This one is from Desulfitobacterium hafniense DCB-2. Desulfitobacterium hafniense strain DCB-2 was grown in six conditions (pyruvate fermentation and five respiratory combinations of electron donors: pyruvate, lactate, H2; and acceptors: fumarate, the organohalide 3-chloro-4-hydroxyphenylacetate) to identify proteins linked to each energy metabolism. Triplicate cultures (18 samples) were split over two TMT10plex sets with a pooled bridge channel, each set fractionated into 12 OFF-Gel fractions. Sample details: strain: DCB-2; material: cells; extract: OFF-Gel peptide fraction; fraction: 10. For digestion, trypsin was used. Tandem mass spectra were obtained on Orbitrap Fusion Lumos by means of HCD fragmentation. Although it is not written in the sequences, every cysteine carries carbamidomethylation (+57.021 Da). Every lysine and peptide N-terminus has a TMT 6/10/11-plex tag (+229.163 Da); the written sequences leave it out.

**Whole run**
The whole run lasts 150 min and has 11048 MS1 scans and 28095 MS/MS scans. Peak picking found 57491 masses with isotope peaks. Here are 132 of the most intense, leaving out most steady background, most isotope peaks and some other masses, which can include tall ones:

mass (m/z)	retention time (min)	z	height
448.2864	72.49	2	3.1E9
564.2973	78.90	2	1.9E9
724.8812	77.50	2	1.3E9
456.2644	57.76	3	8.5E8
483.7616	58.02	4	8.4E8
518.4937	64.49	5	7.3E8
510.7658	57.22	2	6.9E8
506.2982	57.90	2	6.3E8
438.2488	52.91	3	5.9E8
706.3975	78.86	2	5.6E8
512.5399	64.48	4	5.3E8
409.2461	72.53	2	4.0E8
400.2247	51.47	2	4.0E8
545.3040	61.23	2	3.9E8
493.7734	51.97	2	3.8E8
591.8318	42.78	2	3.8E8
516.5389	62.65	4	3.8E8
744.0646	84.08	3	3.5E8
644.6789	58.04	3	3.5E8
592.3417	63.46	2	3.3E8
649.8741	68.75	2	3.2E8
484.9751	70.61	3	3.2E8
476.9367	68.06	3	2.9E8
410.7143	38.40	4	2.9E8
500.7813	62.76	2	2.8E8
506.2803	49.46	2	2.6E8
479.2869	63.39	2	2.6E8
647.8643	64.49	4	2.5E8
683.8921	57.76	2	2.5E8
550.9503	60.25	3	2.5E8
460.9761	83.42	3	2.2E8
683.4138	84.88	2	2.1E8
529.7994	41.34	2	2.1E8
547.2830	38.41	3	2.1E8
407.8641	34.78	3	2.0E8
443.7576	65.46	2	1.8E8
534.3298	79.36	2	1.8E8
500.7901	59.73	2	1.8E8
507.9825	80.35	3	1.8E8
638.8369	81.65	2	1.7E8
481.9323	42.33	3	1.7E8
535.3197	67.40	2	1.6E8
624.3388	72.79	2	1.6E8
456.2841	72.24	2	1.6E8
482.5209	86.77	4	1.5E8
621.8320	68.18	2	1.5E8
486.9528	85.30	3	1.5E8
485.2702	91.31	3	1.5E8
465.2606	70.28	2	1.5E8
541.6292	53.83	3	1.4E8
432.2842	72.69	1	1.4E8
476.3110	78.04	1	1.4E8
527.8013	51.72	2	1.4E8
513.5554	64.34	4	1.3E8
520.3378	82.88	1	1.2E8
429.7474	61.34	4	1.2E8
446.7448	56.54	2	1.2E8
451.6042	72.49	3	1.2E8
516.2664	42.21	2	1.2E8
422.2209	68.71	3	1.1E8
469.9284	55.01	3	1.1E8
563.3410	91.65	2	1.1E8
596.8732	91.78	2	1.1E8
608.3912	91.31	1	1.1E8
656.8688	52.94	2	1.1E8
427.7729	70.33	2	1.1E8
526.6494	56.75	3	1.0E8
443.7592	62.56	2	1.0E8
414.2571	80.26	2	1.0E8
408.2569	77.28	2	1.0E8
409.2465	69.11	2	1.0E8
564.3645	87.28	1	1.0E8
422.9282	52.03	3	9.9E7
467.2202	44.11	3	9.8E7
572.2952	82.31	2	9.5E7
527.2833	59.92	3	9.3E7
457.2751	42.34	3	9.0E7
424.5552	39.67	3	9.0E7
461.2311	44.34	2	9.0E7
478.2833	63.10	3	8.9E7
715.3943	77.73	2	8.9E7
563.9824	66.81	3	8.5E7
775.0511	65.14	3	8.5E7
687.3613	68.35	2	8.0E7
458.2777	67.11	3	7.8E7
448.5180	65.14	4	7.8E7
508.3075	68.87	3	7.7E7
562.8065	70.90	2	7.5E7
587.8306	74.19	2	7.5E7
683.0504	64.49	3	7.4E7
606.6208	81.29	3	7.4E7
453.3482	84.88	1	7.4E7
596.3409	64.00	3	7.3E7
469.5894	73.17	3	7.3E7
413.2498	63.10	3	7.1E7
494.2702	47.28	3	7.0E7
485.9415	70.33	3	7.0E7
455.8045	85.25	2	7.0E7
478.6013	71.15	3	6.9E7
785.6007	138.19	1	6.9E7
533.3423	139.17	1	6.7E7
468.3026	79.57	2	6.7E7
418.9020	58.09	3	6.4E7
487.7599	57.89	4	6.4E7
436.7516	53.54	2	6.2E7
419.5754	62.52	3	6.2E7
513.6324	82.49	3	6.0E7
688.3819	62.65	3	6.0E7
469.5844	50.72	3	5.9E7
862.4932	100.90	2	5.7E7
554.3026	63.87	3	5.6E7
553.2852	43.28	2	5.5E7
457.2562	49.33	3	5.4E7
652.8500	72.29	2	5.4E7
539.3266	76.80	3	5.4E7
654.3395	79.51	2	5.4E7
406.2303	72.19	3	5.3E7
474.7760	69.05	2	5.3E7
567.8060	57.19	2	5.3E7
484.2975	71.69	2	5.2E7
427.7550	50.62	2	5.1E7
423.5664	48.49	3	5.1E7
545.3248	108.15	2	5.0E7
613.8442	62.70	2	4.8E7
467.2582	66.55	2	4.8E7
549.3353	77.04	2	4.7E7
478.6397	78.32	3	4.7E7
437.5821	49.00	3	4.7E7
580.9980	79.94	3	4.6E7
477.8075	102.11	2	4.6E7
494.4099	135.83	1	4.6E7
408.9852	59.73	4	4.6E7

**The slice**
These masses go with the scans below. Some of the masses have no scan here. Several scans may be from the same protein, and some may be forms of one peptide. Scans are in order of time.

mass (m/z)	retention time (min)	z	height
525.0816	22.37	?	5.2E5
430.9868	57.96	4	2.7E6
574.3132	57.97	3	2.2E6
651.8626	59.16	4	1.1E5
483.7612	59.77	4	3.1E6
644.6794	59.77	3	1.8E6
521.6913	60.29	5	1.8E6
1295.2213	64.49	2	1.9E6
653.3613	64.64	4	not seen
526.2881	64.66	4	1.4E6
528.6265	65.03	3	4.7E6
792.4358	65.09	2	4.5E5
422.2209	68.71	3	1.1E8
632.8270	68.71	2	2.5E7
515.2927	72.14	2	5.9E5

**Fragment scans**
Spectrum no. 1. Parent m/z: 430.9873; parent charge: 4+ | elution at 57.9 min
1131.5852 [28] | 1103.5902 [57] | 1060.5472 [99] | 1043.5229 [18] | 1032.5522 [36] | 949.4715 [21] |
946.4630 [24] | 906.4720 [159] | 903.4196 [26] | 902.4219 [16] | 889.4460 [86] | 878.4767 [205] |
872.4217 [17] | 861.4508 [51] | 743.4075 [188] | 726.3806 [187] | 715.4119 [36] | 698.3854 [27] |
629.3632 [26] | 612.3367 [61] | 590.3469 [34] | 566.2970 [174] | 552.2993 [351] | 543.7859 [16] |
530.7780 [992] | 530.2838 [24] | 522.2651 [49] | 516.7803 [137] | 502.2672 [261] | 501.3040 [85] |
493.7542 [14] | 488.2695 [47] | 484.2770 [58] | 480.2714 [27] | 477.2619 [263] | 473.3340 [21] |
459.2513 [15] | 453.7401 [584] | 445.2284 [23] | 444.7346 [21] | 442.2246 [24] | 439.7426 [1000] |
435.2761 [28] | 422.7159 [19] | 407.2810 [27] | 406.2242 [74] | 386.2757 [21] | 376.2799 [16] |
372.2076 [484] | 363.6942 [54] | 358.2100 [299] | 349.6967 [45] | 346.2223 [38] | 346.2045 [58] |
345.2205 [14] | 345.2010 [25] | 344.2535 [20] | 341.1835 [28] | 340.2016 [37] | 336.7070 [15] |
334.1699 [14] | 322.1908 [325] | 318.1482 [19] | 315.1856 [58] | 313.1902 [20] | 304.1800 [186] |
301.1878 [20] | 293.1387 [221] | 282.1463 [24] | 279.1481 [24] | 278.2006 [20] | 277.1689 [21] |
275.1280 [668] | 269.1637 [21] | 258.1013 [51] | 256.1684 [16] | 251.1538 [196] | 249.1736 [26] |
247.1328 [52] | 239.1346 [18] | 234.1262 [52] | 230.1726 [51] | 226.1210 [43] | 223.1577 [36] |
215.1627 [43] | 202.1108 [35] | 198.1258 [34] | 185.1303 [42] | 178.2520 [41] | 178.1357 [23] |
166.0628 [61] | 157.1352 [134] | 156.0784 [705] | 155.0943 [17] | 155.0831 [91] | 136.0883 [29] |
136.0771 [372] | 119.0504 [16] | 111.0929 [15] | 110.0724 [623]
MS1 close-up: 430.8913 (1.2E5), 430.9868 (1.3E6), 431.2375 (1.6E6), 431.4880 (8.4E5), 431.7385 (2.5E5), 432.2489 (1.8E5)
Putative peptide: RDQNYPGAIAIHH
Match probability: 99%
From: Protease 1 (P15636, Achromobacter lyticus), a common contaminant
Assignments: 110.07: immonium H | 136.08: y3 3+ | 155.08: internal-PG | 156.08: y1 | 157.14: internal-AI-CO | 185.13: internal-AI | 226.12: internal-PGA | 230.17: tag ion | 239.13: y4 2+ | 251.15: b2 2+ | 256.17: internal-AIA | 275.13: y2-H2O | 293.14: y2 | 313.19: internal-GAIA | 315.19: b3 2+ | 318.15: internal-YPG | 322.19: internal-AIH | 363.69: b4-NH3 2+ | 372.21: b4 2+ | 386.28: b1 | 406.22: y3 | 435.28: internal-IAIH | 444.73: b5-H2O 2+ | 445.23: b5-NH3 2+ | 453.74: b5 2+ | 459.25: y4-H2O | 477.26: y4 | 484.28: b2-NH3 | 493.75: b6-NH3 2+ | 501.30: b2 | 502.27: b6 2+ | 522.27: b7-NH3 2+ | 530.78: b7 2+ | 566.30: b8 2+ | 590.35: y5 | 612.34: b3-NH3 | 629.36: b3 | 715.41: a4 | 726.38: b4-NH3 | 743.41: b4 | 878.48: a5 | 889.45: b5-NH3 | 906.47: b5 | 1032.55: a7 | 1043.52: b7-NH3 | 1060.55: b7 | 1103.59: a8 | 1131.59: b8

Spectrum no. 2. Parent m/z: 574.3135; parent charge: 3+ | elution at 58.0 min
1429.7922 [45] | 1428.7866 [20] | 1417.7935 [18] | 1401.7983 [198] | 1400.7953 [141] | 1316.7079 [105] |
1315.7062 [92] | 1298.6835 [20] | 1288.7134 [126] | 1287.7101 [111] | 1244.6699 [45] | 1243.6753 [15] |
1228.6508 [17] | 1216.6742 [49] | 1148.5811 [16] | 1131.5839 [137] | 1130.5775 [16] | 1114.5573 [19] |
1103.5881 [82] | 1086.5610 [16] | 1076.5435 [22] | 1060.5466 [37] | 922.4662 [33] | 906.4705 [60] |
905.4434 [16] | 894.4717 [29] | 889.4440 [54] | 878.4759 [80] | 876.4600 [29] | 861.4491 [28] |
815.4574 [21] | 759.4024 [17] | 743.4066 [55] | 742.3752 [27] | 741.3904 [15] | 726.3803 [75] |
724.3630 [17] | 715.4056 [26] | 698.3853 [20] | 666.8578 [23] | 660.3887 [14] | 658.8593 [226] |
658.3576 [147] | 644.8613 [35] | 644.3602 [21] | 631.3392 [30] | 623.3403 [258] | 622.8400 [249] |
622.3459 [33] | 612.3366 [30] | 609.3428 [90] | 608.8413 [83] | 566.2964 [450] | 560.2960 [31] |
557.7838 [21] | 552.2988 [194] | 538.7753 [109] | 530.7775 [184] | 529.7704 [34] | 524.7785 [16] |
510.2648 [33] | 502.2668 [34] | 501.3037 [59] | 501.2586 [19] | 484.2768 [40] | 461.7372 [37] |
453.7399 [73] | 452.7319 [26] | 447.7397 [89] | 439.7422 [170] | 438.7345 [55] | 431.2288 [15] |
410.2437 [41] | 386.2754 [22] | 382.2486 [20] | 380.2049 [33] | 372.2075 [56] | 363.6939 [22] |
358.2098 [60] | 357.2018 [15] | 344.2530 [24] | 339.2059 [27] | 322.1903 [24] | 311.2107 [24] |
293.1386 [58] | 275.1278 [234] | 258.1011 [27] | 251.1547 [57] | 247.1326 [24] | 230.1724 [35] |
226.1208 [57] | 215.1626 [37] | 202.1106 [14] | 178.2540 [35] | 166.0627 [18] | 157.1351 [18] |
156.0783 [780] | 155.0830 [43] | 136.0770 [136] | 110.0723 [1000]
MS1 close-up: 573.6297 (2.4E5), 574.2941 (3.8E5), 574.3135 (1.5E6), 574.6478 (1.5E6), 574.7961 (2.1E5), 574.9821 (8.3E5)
The same neutral mass as scan 1, at another charge and at about the same time. The peaks in common include that scan's b5 2+, b6 2+, b7, b7 2+, b8, b8 2+, y1 and y2.
Putative peptide: RDQNYPGAIAIHH
Match probability: 99%
From: Protease 1 (P15636, Achromobacter lyticus), a common contaminant
Assignments: 110.07: immonium H | 136.08: immonium Y | 155.08: internal-PG | 156.08: y1 | 226.12: internal-PGA | 230.17: tag ion | 251.15: b2 2+ | 275.13: y2-H2O | 293.14: y2 | 322.19: internal-AIH | 339.21: internal-PGAI | 363.69: b4-NH3 2+ | 372.21: b4 2+ | 386.28: b1 | 410.24: internal-PGAIA | 453.74: b5 2+ | 484.28: b2-NH3 | 501.30: b2 | 502.27: b6 2+ | 530.78: b7 2+ | 557.78: b8-NH3 2+ | 566.30: b8 2+ | 612.34: b3-NH3 | 622.84: b9 2+ | 623.34: b9 2+ 13C | 658.36: b10 2+ | 658.86: b10 2+ 13C | 726.38: b4-NH3 | 743.41: b4 | 815.46: y8 | 878.48: a5 | 889.44: b5-NH3 | 906.47: b5 | 1060.55: b7 | 1103.59: a8 | 1114.56: b8-NH3 | 1131.58: b8 | 1216.67: a9 | 1244.67: b9 | 1287.71: a10 | 1288.71: a10 13C | 1298.68: b10-NH3 | 1315.71: b10 | 1316.71: b10 13C | 1400.80: a11 | 1401.80: a11 13C | 1428.79: b11

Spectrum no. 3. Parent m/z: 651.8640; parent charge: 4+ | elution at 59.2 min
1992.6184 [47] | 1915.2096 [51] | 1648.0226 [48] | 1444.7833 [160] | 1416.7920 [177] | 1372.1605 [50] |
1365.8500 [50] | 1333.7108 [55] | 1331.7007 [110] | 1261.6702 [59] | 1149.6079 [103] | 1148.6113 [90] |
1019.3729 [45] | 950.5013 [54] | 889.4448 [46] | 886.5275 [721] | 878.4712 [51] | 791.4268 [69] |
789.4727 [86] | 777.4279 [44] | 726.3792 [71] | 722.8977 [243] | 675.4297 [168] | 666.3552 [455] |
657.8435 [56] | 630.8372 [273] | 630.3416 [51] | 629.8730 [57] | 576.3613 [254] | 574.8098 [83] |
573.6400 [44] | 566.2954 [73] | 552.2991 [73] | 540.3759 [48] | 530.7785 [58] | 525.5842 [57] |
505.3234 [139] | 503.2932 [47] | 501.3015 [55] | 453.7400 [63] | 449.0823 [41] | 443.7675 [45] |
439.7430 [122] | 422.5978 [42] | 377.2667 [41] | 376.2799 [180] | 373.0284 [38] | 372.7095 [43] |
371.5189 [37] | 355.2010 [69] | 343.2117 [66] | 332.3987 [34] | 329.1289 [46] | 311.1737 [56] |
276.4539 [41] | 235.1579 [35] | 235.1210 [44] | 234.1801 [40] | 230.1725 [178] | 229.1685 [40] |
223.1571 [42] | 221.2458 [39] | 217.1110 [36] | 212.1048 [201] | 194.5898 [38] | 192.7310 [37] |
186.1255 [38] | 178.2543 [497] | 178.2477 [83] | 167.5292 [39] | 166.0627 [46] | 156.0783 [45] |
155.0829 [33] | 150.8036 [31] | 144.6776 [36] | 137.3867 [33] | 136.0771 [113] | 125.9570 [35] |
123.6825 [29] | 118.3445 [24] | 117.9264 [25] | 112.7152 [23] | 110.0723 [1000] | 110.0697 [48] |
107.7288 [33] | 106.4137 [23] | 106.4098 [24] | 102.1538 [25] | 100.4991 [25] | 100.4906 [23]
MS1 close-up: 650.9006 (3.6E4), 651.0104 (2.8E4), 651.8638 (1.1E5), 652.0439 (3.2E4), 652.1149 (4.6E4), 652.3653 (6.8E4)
Putative peptide: unidentified

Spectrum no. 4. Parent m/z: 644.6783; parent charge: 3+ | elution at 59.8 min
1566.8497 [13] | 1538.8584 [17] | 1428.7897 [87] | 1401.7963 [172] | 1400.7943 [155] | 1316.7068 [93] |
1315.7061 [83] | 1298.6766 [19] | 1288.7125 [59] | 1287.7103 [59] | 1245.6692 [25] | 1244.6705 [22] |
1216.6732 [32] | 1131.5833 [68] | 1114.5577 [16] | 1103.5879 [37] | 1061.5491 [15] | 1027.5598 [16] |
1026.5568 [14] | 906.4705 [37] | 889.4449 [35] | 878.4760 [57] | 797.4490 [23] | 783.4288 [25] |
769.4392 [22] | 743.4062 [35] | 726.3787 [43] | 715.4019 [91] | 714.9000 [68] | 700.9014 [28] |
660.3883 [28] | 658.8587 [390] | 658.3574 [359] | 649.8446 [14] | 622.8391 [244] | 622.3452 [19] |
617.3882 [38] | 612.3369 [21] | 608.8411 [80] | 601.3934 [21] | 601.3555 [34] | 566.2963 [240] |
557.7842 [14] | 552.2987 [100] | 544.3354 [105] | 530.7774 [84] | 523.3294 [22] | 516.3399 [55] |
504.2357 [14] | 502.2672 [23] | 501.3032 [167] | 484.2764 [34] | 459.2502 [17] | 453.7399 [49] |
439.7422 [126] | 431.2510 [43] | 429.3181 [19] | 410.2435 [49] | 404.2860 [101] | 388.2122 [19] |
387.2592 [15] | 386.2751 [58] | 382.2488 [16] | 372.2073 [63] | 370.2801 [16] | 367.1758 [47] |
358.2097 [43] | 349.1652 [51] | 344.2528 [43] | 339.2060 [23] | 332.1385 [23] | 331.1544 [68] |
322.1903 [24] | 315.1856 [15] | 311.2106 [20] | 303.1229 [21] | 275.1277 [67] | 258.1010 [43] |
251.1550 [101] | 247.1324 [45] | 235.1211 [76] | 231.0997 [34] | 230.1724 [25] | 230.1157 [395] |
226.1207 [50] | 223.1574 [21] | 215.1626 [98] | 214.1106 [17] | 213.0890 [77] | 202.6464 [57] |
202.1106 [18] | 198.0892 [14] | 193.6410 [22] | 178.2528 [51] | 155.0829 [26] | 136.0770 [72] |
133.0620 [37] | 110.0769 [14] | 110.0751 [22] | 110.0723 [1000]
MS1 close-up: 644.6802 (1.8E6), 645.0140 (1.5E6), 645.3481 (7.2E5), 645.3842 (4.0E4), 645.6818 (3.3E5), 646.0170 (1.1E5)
Relative to scan 1, the neutral mass is about 211.09 Da heavier. Shared peaks include scan 1's b4, b4 2+, b5, b5 2+, b6 2+, b7 2+, b8 and b8 2+. Moved by the same mass: that scan's y1 to 367.18 (y3 here), y2 to 504.24 (y4 here).
Putative peptide: RDQNYPGAIAIHHPN
Match probability: 99%
From: Protease 1 (P15636, Achromobacter lyticus), a common contaminant
Assignments: 110.07: immonium H | 133.06: y1 | 136.08: immonium Y | 155.08: internal-PG | 193.64: b1 2+ | 213.09: y2-NH3 | 226.12: internal-PGA | 230.12: y2 | 230.17: tag ion | 235.12: internal-HP | 247.13: internal-HH-CO | 251.16: b2 2+ | 275.13: internal-HH | 315.19: b3 2+ | 322.19: internal-AIH | 339.21: internal-PGAI | 349.17: y3-H2O | 367.18: y3 | 372.21: b4 2+ | 386.28: b1 | 388.21: internal-IHH | 410.24: internal-PGAIA | 453.74: b5 2+ | 459.25: internal-AIHH | 484.28: b2-NH3 | 501.30: b2 | 502.27: b6 2+ | 504.24: y4 | 523.33: internal-PGAIAI | 530.78: b7 2+ | 557.78: b8-NH3 2+ | 566.30: b8 2+ | 612.34: b3-NH3 | 622.84: b9 2+ | 649.84: b10-NH3 2+ | 658.36: b10 2+ | 658.86: b10 2+ 13C | 714.90: b11 2+ | 715.40: b11 2+ 13C | 726.38: b4-NH3 | 743.41: b4 | 783.43: b12 2+ | 878.48: a5 | 889.44: b5-NH3 | 906.47: b5 | 1026.56: y10 | 1027.56: y10 13C | 1103.59: a8 | 1114.56: b8-NH3 | 1131.58: b8 | 1216.67: a9 | 1244.67: b9 | 1245.67: b9 13C | 1287.71: a10 | 1288.71: a10 13C | 1298.68: b10-NH3 | 1315.71: b10 | 1316.71: b10 13C | 1400.79: a11 | 1401.80: a11 13C | 1428.79: b11

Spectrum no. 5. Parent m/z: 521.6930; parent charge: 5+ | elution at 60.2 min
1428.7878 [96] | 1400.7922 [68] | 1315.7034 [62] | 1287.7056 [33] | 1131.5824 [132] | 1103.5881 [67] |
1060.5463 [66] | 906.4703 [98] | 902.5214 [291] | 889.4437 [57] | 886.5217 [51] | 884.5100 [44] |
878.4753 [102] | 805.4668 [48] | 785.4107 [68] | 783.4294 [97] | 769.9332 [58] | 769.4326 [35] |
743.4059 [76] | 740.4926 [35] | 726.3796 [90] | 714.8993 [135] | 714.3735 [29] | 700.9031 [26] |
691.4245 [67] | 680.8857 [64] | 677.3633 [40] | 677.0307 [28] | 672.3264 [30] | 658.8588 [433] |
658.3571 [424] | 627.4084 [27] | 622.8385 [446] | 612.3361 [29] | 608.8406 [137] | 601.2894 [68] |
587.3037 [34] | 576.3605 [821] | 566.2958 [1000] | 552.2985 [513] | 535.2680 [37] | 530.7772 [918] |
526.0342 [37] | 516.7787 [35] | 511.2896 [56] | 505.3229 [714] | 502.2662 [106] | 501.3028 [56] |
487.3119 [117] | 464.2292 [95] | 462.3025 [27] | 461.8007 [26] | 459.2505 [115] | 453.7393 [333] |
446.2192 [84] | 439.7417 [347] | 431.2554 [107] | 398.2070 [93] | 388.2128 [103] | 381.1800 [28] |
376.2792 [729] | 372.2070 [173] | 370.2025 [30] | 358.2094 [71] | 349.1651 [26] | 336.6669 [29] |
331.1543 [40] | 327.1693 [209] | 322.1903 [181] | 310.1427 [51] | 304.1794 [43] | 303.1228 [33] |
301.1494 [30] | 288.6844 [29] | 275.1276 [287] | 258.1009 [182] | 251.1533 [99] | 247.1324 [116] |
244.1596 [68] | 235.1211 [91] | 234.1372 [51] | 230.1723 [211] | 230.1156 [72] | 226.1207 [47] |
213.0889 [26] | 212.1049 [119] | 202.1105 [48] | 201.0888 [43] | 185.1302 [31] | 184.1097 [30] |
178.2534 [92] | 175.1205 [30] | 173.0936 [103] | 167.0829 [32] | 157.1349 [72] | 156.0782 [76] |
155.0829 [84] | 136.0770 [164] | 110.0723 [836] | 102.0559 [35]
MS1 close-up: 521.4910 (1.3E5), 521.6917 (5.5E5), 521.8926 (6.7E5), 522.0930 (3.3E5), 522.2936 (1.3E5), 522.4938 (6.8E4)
Putative peptide: none found

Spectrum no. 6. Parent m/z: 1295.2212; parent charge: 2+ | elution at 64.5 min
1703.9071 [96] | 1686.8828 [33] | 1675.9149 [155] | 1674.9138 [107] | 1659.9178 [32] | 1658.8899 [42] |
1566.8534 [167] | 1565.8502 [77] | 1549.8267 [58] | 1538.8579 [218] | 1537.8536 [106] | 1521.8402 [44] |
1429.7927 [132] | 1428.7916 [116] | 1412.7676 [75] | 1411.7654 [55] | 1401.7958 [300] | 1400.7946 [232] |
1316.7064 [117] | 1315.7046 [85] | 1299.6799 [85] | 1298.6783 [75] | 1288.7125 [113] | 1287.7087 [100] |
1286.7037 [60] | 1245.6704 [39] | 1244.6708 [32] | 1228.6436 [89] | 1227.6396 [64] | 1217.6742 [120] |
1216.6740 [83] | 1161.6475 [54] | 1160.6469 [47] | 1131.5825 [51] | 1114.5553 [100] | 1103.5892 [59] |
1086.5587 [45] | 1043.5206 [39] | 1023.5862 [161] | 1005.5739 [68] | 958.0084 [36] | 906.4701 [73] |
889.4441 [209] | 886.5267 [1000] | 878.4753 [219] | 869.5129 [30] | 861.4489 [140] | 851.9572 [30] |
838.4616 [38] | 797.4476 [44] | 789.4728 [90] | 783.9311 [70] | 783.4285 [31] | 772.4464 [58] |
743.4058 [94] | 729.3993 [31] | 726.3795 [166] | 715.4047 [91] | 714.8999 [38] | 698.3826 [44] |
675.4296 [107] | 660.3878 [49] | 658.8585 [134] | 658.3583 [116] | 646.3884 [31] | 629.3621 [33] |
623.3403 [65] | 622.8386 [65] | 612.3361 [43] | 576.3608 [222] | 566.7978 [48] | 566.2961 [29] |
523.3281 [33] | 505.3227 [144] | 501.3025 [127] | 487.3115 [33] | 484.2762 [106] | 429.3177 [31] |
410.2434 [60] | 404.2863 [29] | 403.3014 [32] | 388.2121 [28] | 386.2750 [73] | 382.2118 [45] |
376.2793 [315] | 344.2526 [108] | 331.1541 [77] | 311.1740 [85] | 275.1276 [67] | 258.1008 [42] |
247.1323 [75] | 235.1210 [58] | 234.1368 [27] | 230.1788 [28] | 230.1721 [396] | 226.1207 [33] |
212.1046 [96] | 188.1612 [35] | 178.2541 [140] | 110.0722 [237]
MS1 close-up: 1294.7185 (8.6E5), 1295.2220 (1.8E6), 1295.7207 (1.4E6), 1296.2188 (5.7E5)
Putative peptide: RDQNYPGAIAIHHPNVAEK isolated at M+1
Match probability: 99%
From: Protease 1 (P15636, Achromobacter lyticus), a common contaminant
Assignments: 110.07: immonium H | 212.10: internal-PN | 226.12: internal-PGA | 230.17: tag ion | 235.12: internal-HP | 247.13: internal-HH-CO | 275.13: internal-HH | 311.17: internal-PNV | 376.28: y1 | 382.21: internal-PNVA | 386.28: b1 | 388.21: internal-IHH | 410.24: internal-PGAIA | 484.28: b2-NH3 | 487.31: y2-H2O | 501.30: b2 | 505.32: y2 | 523.33: internal-PGAIAI | 576.36: y3 | 612.34: b3-NH3 | 622.84: b9 2+ | 623.34: b9 2+ 13C | 629.36: b3 | 658.36: b10 2+ | 658.86: b10 2+ 13C | 675.43: y4 | 714.90: b11 2+ | 715.40: b11 2+ 13C | 726.38: b4-NH3 | 743.41: b4 | 772.45: y5-NH3 | 783.43: b12 2+ | 783.93: b12 2+ 13C | 789.47: y5 | 851.96: b13 2+ | 878.48: a5 | 886.53: y6 | 889.44: b5-NH3 | 906.47: b5 | 1005.57: y7-H2O | 1023.59: y7 | 1043.52: b7-NH3 | 1103.59: a8 | 1114.56: b8-NH3 | 1131.58: b8 | 1160.65: y8 | 1161.65: y8 13C | 1216.67: a9 | 1217.67: a9 13C | 1227.64: b9-NH3 | 1228.64: b9-NH3 13C | 1244.67: b9 | 1245.67: b9 13C | 1287.71: a10 | 1288.71: a10 13C | 1298.68: b10-NH3 | 1299.68: b10-NH3 13C | 1315.70: b10 | 1316.71: b10 13C | 1400.79: a11 | 1401.80: a11 13C | 1411.77: b11-NH3 | 1412.77: b11-NH3 13C | 1428.79: b11 | 1429.79: b11 13C | 1537.85: a12 | 1538.86: a12 13C | 1565.85: b12 | 1566.85: b12 13C

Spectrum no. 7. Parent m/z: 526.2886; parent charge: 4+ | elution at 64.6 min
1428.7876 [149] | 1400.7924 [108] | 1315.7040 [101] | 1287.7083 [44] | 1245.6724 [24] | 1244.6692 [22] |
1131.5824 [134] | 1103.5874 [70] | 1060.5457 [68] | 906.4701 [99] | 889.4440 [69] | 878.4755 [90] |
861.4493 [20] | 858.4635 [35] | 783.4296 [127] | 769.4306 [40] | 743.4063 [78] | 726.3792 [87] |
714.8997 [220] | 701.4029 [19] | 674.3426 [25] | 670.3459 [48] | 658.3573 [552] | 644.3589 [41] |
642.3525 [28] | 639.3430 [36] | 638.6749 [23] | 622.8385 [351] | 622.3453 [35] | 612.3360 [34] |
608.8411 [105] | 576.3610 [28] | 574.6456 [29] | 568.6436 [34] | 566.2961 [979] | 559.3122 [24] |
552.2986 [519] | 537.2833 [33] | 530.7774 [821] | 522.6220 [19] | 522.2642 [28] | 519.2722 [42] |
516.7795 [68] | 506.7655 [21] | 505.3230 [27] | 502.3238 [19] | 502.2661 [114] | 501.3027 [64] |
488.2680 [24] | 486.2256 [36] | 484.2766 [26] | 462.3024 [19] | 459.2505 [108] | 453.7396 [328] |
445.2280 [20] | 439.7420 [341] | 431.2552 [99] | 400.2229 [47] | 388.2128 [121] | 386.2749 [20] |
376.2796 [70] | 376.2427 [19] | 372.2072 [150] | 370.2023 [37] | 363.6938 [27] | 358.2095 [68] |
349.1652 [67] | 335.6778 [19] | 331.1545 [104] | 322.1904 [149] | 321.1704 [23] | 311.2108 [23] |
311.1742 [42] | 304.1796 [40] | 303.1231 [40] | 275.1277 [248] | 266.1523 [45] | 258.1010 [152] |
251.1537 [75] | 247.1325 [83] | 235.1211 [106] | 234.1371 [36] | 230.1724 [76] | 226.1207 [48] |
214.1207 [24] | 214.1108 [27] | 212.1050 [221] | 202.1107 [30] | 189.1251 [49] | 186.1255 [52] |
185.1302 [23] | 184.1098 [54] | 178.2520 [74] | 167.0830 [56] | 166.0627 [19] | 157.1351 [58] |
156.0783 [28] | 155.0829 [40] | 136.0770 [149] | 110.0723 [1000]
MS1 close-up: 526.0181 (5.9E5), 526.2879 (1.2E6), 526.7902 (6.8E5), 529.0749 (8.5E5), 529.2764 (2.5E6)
Compared with scan 4, this peptide measures about 170.11 Da heavier. Recurring here: scan 4's b8 2+, b9, b9 2+, b10, b10 2+, b11, b11 2+ and b12 2+. Moved by the same mass: scan 4's y2 to 400.22 (y4 here), y3 to 537.28 (y5 here), y4 to 674.34 (y6 here).
Putative peptide: RDQNYPGAIAIHHPNVA
Match probability: 99%
From: Protease 1 (P15636, Achromobacter lyticus), a common contaminant
Assignments: 110.07: immonium H | 136.08: immonium Y | 155.08: internal-PG | 157.14: internal-AI-CO | 184.11: internal-PN-CO | 185.13: internal-AI | 186.13: internal-NV-CO | 189.13: y2 | 212.11: internal-PN | 214.12: internal-NV | 226.12: internal-PGA | 230.17: tag ion | 235.12: internal-HP | 247.13: internal-HH-CO | 251.15: b2 2+ | 275.13: internal-HH | 311.17: internal-PNV | 322.19: internal-AIH | 349.17: internal-HPN | 363.69: b4-NH3 2+ | 372.21: b4 2+ | 386.27: b1 | 388.21: internal-IHH | 400.22: y4 | 445.23: b5-NH3 2+ | 453.74: b5 2+ | 459.25: internal-AIHH | 484.28: b2-NH3 | 486.23: internal-HHPN | 501.30: b2 | 502.27: b6 2+ | 522.26: b7-NH3 2+ | 522.62: b12 3+ | 530.78: b7 2+ | 537.28: y5 | 566.30: b8 2+ | 612.34: b3-NH3 | 622.84: b9 2+ | 638.67: b15 3+ | 658.36: b10 2+ | 674.34: y6 | 714.90: b11 2+ | 726.38: b4-NH3 | 743.41: b4 | 783.43: b12 2+ | 858.46: y8 | 878.48: a5 | 889.44: b5-NH3 | 906.47: b5 | 1060.55: b7 | 1103.59: a8 | 1131.58: b8 | 1244.67: b9 | 1245.67: b9 13C | 1287.71: a10 | 1315.70: b10 | 1400.79: a11 | 1428.79: b11

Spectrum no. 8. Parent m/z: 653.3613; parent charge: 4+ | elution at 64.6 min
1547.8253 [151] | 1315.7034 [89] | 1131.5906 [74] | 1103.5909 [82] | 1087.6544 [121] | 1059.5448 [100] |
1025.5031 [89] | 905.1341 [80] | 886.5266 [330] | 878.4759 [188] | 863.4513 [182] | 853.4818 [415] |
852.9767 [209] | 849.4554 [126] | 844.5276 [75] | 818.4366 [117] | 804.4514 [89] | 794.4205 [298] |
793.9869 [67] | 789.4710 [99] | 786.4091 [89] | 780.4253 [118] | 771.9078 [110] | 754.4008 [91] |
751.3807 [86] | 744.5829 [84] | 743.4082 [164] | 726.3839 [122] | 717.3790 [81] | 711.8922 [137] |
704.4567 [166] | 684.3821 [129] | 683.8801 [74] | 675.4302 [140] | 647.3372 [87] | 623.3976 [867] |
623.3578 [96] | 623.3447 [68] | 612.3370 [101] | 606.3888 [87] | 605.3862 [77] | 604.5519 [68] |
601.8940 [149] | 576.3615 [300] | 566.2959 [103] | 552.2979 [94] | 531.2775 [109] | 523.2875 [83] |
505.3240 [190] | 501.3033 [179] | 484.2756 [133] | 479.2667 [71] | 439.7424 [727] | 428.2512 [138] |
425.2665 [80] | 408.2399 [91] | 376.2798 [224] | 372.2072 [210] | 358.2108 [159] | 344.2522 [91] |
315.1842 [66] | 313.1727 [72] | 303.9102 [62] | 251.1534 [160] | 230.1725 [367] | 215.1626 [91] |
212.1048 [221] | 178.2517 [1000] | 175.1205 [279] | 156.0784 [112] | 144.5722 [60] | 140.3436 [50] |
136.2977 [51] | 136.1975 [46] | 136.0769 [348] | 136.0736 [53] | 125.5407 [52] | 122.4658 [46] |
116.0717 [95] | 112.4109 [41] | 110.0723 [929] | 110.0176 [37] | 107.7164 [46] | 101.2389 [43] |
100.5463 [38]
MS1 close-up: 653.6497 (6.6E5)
Putative peptide: no reliable match

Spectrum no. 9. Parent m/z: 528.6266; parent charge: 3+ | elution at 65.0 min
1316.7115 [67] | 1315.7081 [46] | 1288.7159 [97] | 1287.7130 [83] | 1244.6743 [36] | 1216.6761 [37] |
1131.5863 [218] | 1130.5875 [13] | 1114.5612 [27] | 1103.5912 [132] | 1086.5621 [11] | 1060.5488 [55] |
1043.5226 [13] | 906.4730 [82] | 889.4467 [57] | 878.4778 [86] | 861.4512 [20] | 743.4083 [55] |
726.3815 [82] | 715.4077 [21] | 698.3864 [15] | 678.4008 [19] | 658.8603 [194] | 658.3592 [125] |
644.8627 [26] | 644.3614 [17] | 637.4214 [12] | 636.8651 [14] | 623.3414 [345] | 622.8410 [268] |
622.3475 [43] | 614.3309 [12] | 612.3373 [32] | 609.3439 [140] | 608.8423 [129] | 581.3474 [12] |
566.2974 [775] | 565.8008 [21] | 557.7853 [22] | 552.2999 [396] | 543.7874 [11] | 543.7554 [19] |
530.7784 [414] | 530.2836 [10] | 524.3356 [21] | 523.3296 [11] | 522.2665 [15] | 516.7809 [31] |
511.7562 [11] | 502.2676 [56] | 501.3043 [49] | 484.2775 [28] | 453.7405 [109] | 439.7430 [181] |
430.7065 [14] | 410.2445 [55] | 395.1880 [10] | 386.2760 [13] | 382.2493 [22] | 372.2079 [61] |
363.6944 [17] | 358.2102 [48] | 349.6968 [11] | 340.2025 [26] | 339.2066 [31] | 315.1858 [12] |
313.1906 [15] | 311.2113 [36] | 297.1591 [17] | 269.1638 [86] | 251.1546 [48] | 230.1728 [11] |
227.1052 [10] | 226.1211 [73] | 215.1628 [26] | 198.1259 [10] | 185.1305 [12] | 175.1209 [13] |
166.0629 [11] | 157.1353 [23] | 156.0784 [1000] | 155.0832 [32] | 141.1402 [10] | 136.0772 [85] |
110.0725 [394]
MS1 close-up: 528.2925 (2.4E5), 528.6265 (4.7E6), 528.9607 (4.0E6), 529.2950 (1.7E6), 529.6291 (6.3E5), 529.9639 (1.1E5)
Relative to scan 2, this peptide measures about 137.06 Da lighter. Shared peaks include that scan's b7 2+, b8, b8 2+, b9, b9 2+, b10, b10 2+ and y1. Moved by the same mass: scan 2's y8 to 678.40 (y7 here).
Putative peptide: RDQNYPGAIAIH
Match probability: 99%
From: Protease 1 (P15636, Achromobacter lyticus), a common contaminant
Assignments: 110.07: immonium H | 136.08: immonium Y | 155.08: internal-PG | 156.08: y1 | 157.14: internal-AI-CO | 185.13: internal-AI | 226.12: internal-PGA | 230.17: tag ion | 251.15: b2 2+ | 269.16: y2 | 313.19: internal-GAIA | 315.19: b3 2+ | 339.21: internal-PGAI | 340.20: y3 | 363.69: b4-NH3 2+ | 372.21: b4 2+ | 386.28: b1 | 410.24: internal-PGAIA | 453.74: b5 2+ | 484.28: b2-NH3 | 501.30: b2 | 502.27: b6 2+ | 522.27: b7-NH3 2+ | 523.33: internal-PGAIAI | 530.78: b7 2+ | 557.79: b8-NH3 2+ | 566.30: b8 2+ | 581.35: y6 | 612.34: b3-NH3 | 614.33: b9-NH3 2+ | 622.84: b9 2+ | 623.34: b9 2+ 13C | 658.36: b10 2+ | 658.86: b10 2+ 13C | 678.40: y7 | 726.38: b4-NH3 | 743.41: b4 | 878.48: a5 | 889.45: b5-NH3 | 906.47: b5 | 1043.52: b7-NH3 | 1060.55: b7 | 1103.59: a8 | 1114.56: b8-NH3 | 1131.59: b8 | 1216.68: a9 | 1244.67: b9 | 1287.71: a10 | 1288.72: a10 13C | 1315.71: b10 | 1316.71: b10 13C

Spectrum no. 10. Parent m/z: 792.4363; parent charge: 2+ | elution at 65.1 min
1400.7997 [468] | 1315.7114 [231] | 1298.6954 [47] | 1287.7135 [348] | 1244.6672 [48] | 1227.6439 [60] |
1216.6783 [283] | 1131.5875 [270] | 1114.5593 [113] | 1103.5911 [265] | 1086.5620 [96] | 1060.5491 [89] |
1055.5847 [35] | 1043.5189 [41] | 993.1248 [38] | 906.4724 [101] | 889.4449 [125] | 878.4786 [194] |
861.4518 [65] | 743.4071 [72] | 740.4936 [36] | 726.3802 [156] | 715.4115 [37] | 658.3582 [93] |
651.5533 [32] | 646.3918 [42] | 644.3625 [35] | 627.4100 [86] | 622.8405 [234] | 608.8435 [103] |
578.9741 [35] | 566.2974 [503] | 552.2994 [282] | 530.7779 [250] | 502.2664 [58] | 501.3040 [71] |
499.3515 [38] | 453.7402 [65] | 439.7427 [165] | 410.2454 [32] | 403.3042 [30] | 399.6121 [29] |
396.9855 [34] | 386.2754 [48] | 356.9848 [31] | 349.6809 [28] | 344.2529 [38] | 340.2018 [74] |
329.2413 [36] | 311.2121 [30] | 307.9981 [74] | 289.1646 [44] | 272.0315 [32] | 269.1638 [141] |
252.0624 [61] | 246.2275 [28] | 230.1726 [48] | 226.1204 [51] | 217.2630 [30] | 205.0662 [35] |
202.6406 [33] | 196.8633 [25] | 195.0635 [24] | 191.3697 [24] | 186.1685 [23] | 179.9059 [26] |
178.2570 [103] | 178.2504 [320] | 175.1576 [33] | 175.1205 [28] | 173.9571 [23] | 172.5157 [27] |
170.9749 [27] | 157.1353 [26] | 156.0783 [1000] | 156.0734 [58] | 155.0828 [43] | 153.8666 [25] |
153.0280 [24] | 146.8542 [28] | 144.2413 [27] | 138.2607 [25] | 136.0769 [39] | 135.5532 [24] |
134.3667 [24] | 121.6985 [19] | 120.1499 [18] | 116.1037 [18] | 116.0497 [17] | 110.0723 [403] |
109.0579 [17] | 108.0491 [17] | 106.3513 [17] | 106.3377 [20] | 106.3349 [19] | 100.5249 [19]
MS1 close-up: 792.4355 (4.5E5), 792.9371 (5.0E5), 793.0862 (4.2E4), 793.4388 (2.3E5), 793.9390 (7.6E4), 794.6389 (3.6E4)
Same neutral mass as scan 9, in a different charge state and at about the same time. The peaks in common include scan 9's b8 2+, b9, b9 2+, b10, b10 2+, y1, y2 and y3.
Putative peptide: RDQNYPGAIAIH
Match probability: 99%
From: Protease 1 (P15636, Achromobacter lyticus), a common contaminant
Assignments: 110.07: immonium H | 136.08: immonium Y | 155.08: internal-PG | 156.08: y1 | 226.12: internal-PGA | 230.17: tag ion | 269.16: y2 | 340.20: y3 | 386.28: b1 | 410.25: internal-PGAIA | 501.30: b2 | 502.27: b6 2+ | 530.78: b7 2+ | 566.30: b8 2+ | 622.84: b9 2+ | 658.36: b10 2+ | 715.41: a4 | 726.38: b4-NH3 | 743.41: b4 | 878.48: a5 | 889.44: b5-NH3 | 906.47: b5 | 1043.52: b7-NH3 | 1060.55: b7 | 1103.59: a8 | 1114.56: b8-NH3 | 1131.59: b8 | 1216.68: a9 | 1227.64: b9-NH3 | 1244.67: b9 | 1287.71: a10 | 1315.71: b10

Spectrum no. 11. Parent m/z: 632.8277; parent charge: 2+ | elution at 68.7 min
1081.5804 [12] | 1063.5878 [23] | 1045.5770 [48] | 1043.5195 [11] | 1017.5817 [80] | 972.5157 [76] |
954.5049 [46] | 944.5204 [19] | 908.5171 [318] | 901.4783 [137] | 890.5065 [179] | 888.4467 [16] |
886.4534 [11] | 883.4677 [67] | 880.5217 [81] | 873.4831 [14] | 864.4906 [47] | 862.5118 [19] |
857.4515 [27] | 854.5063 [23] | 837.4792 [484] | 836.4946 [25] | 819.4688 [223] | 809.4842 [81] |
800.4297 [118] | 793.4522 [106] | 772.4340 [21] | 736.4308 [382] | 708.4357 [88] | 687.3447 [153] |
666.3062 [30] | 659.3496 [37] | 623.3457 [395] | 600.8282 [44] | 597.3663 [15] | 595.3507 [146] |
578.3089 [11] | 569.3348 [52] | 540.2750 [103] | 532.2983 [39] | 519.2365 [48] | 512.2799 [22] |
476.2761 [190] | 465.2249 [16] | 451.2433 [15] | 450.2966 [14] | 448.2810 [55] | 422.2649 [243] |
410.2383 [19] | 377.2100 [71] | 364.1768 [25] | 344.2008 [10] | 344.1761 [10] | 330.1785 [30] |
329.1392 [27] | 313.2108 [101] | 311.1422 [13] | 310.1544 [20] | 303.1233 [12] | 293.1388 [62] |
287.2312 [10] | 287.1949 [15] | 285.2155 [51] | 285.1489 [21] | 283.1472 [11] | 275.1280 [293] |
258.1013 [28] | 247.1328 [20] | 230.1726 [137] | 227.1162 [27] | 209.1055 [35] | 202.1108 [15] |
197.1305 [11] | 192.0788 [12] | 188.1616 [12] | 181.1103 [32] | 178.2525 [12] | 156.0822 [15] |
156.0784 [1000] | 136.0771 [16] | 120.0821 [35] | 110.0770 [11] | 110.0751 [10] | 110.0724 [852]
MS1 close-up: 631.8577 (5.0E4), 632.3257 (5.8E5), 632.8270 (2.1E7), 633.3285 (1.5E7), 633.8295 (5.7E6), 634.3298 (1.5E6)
Putative peptide: M[Oxidation]YFLTAHH
Match probability: 99%
From: Protease 1 (P15636, Achromobacter lyticus), a common contaminant
Assignments: 110.07: immonium H | 120.08: immonium F | 136.08: immonium Y | 156.08: y1 | 230.17: tag ion | 275.13: y2-H2O | 293.14: y2 | 310.15: internal-TAH | 364.18: y3 | 377.21: b1 | 465.22: y4 | 476.28: b2-CH4SO | 512.28: a2 | 540.28: b2 | 578.31: y5 | 600.83: prec-CH4SO 2+ | 623.35: b3-CH4SO | 659.35: a3 | 687.34: b3 | 736.43: b4-CH4SO | 772.43: a4 | 800.43: b4 | 837.48: b5-CH4SO | 873.48: a5 | 883.47: b5-H2O | 888.45: y7 | 901.48: b5 | 908.52: b6-CH4SO | 944.52: a6 | 954.50: b6-H2O | 972.52: b6 | 1045.58: b7-CH4SO

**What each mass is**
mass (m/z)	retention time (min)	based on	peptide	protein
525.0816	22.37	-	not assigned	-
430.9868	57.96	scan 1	RDQNYPGAIAIHH	Protease 1 (P15636) of Achromobacter lyticus, a contaminant
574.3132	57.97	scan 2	RDQNYPGAIAIHH	Protease 1 (P15636) of Achromobacter lyticus, a contaminant
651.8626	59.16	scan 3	not assigned	-
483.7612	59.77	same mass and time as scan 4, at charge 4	RDQNYPGAIAIHHPN	Protease 1 (P15636) of Achromobacter lyticus, a contaminant
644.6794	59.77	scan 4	RDQNYPGAIAIHHPN	Protease 1 (P15636) of Achromobacter lyticus, a contaminant
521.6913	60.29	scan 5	not assigned	-
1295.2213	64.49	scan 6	RDQNYPGAIAIHHPNVAEK isolated at M+1	Protease 1 (P15636) of Achromobacter lyticus, a contaminant
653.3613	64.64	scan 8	not assigned	-
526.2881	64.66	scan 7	RDQNYPGAIAIHHPNVA	Protease 1 (P15636) of Achromobacter lyticus, a contaminant
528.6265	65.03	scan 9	RDQNYPGAIAIH	Protease 1 (P15636) of Achromobacter lyticus, a contaminant
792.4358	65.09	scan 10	RDQNYPGAIAIH	Protease 1 (P15636) of Achromobacter lyticus, a contaminant
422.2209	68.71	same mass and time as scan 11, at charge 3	M[Oxidation]YFLTAHH	Protease 1 (P15636) of Achromobacter lyticus, a contaminant
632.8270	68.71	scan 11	M[Oxidation]YFLTAHH	Protease 1 (P15636) of Achromobacter lyticus, a contaminant
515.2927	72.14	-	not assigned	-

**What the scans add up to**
- Scans 1, 2, 4, 6, 7, 9, 10 and 11: 6 peptides of Protease 1 (P15636, Achromobacter lyticus), a common contaminant. These scans cover residues 255-262 and 342-360 of its 653 residues.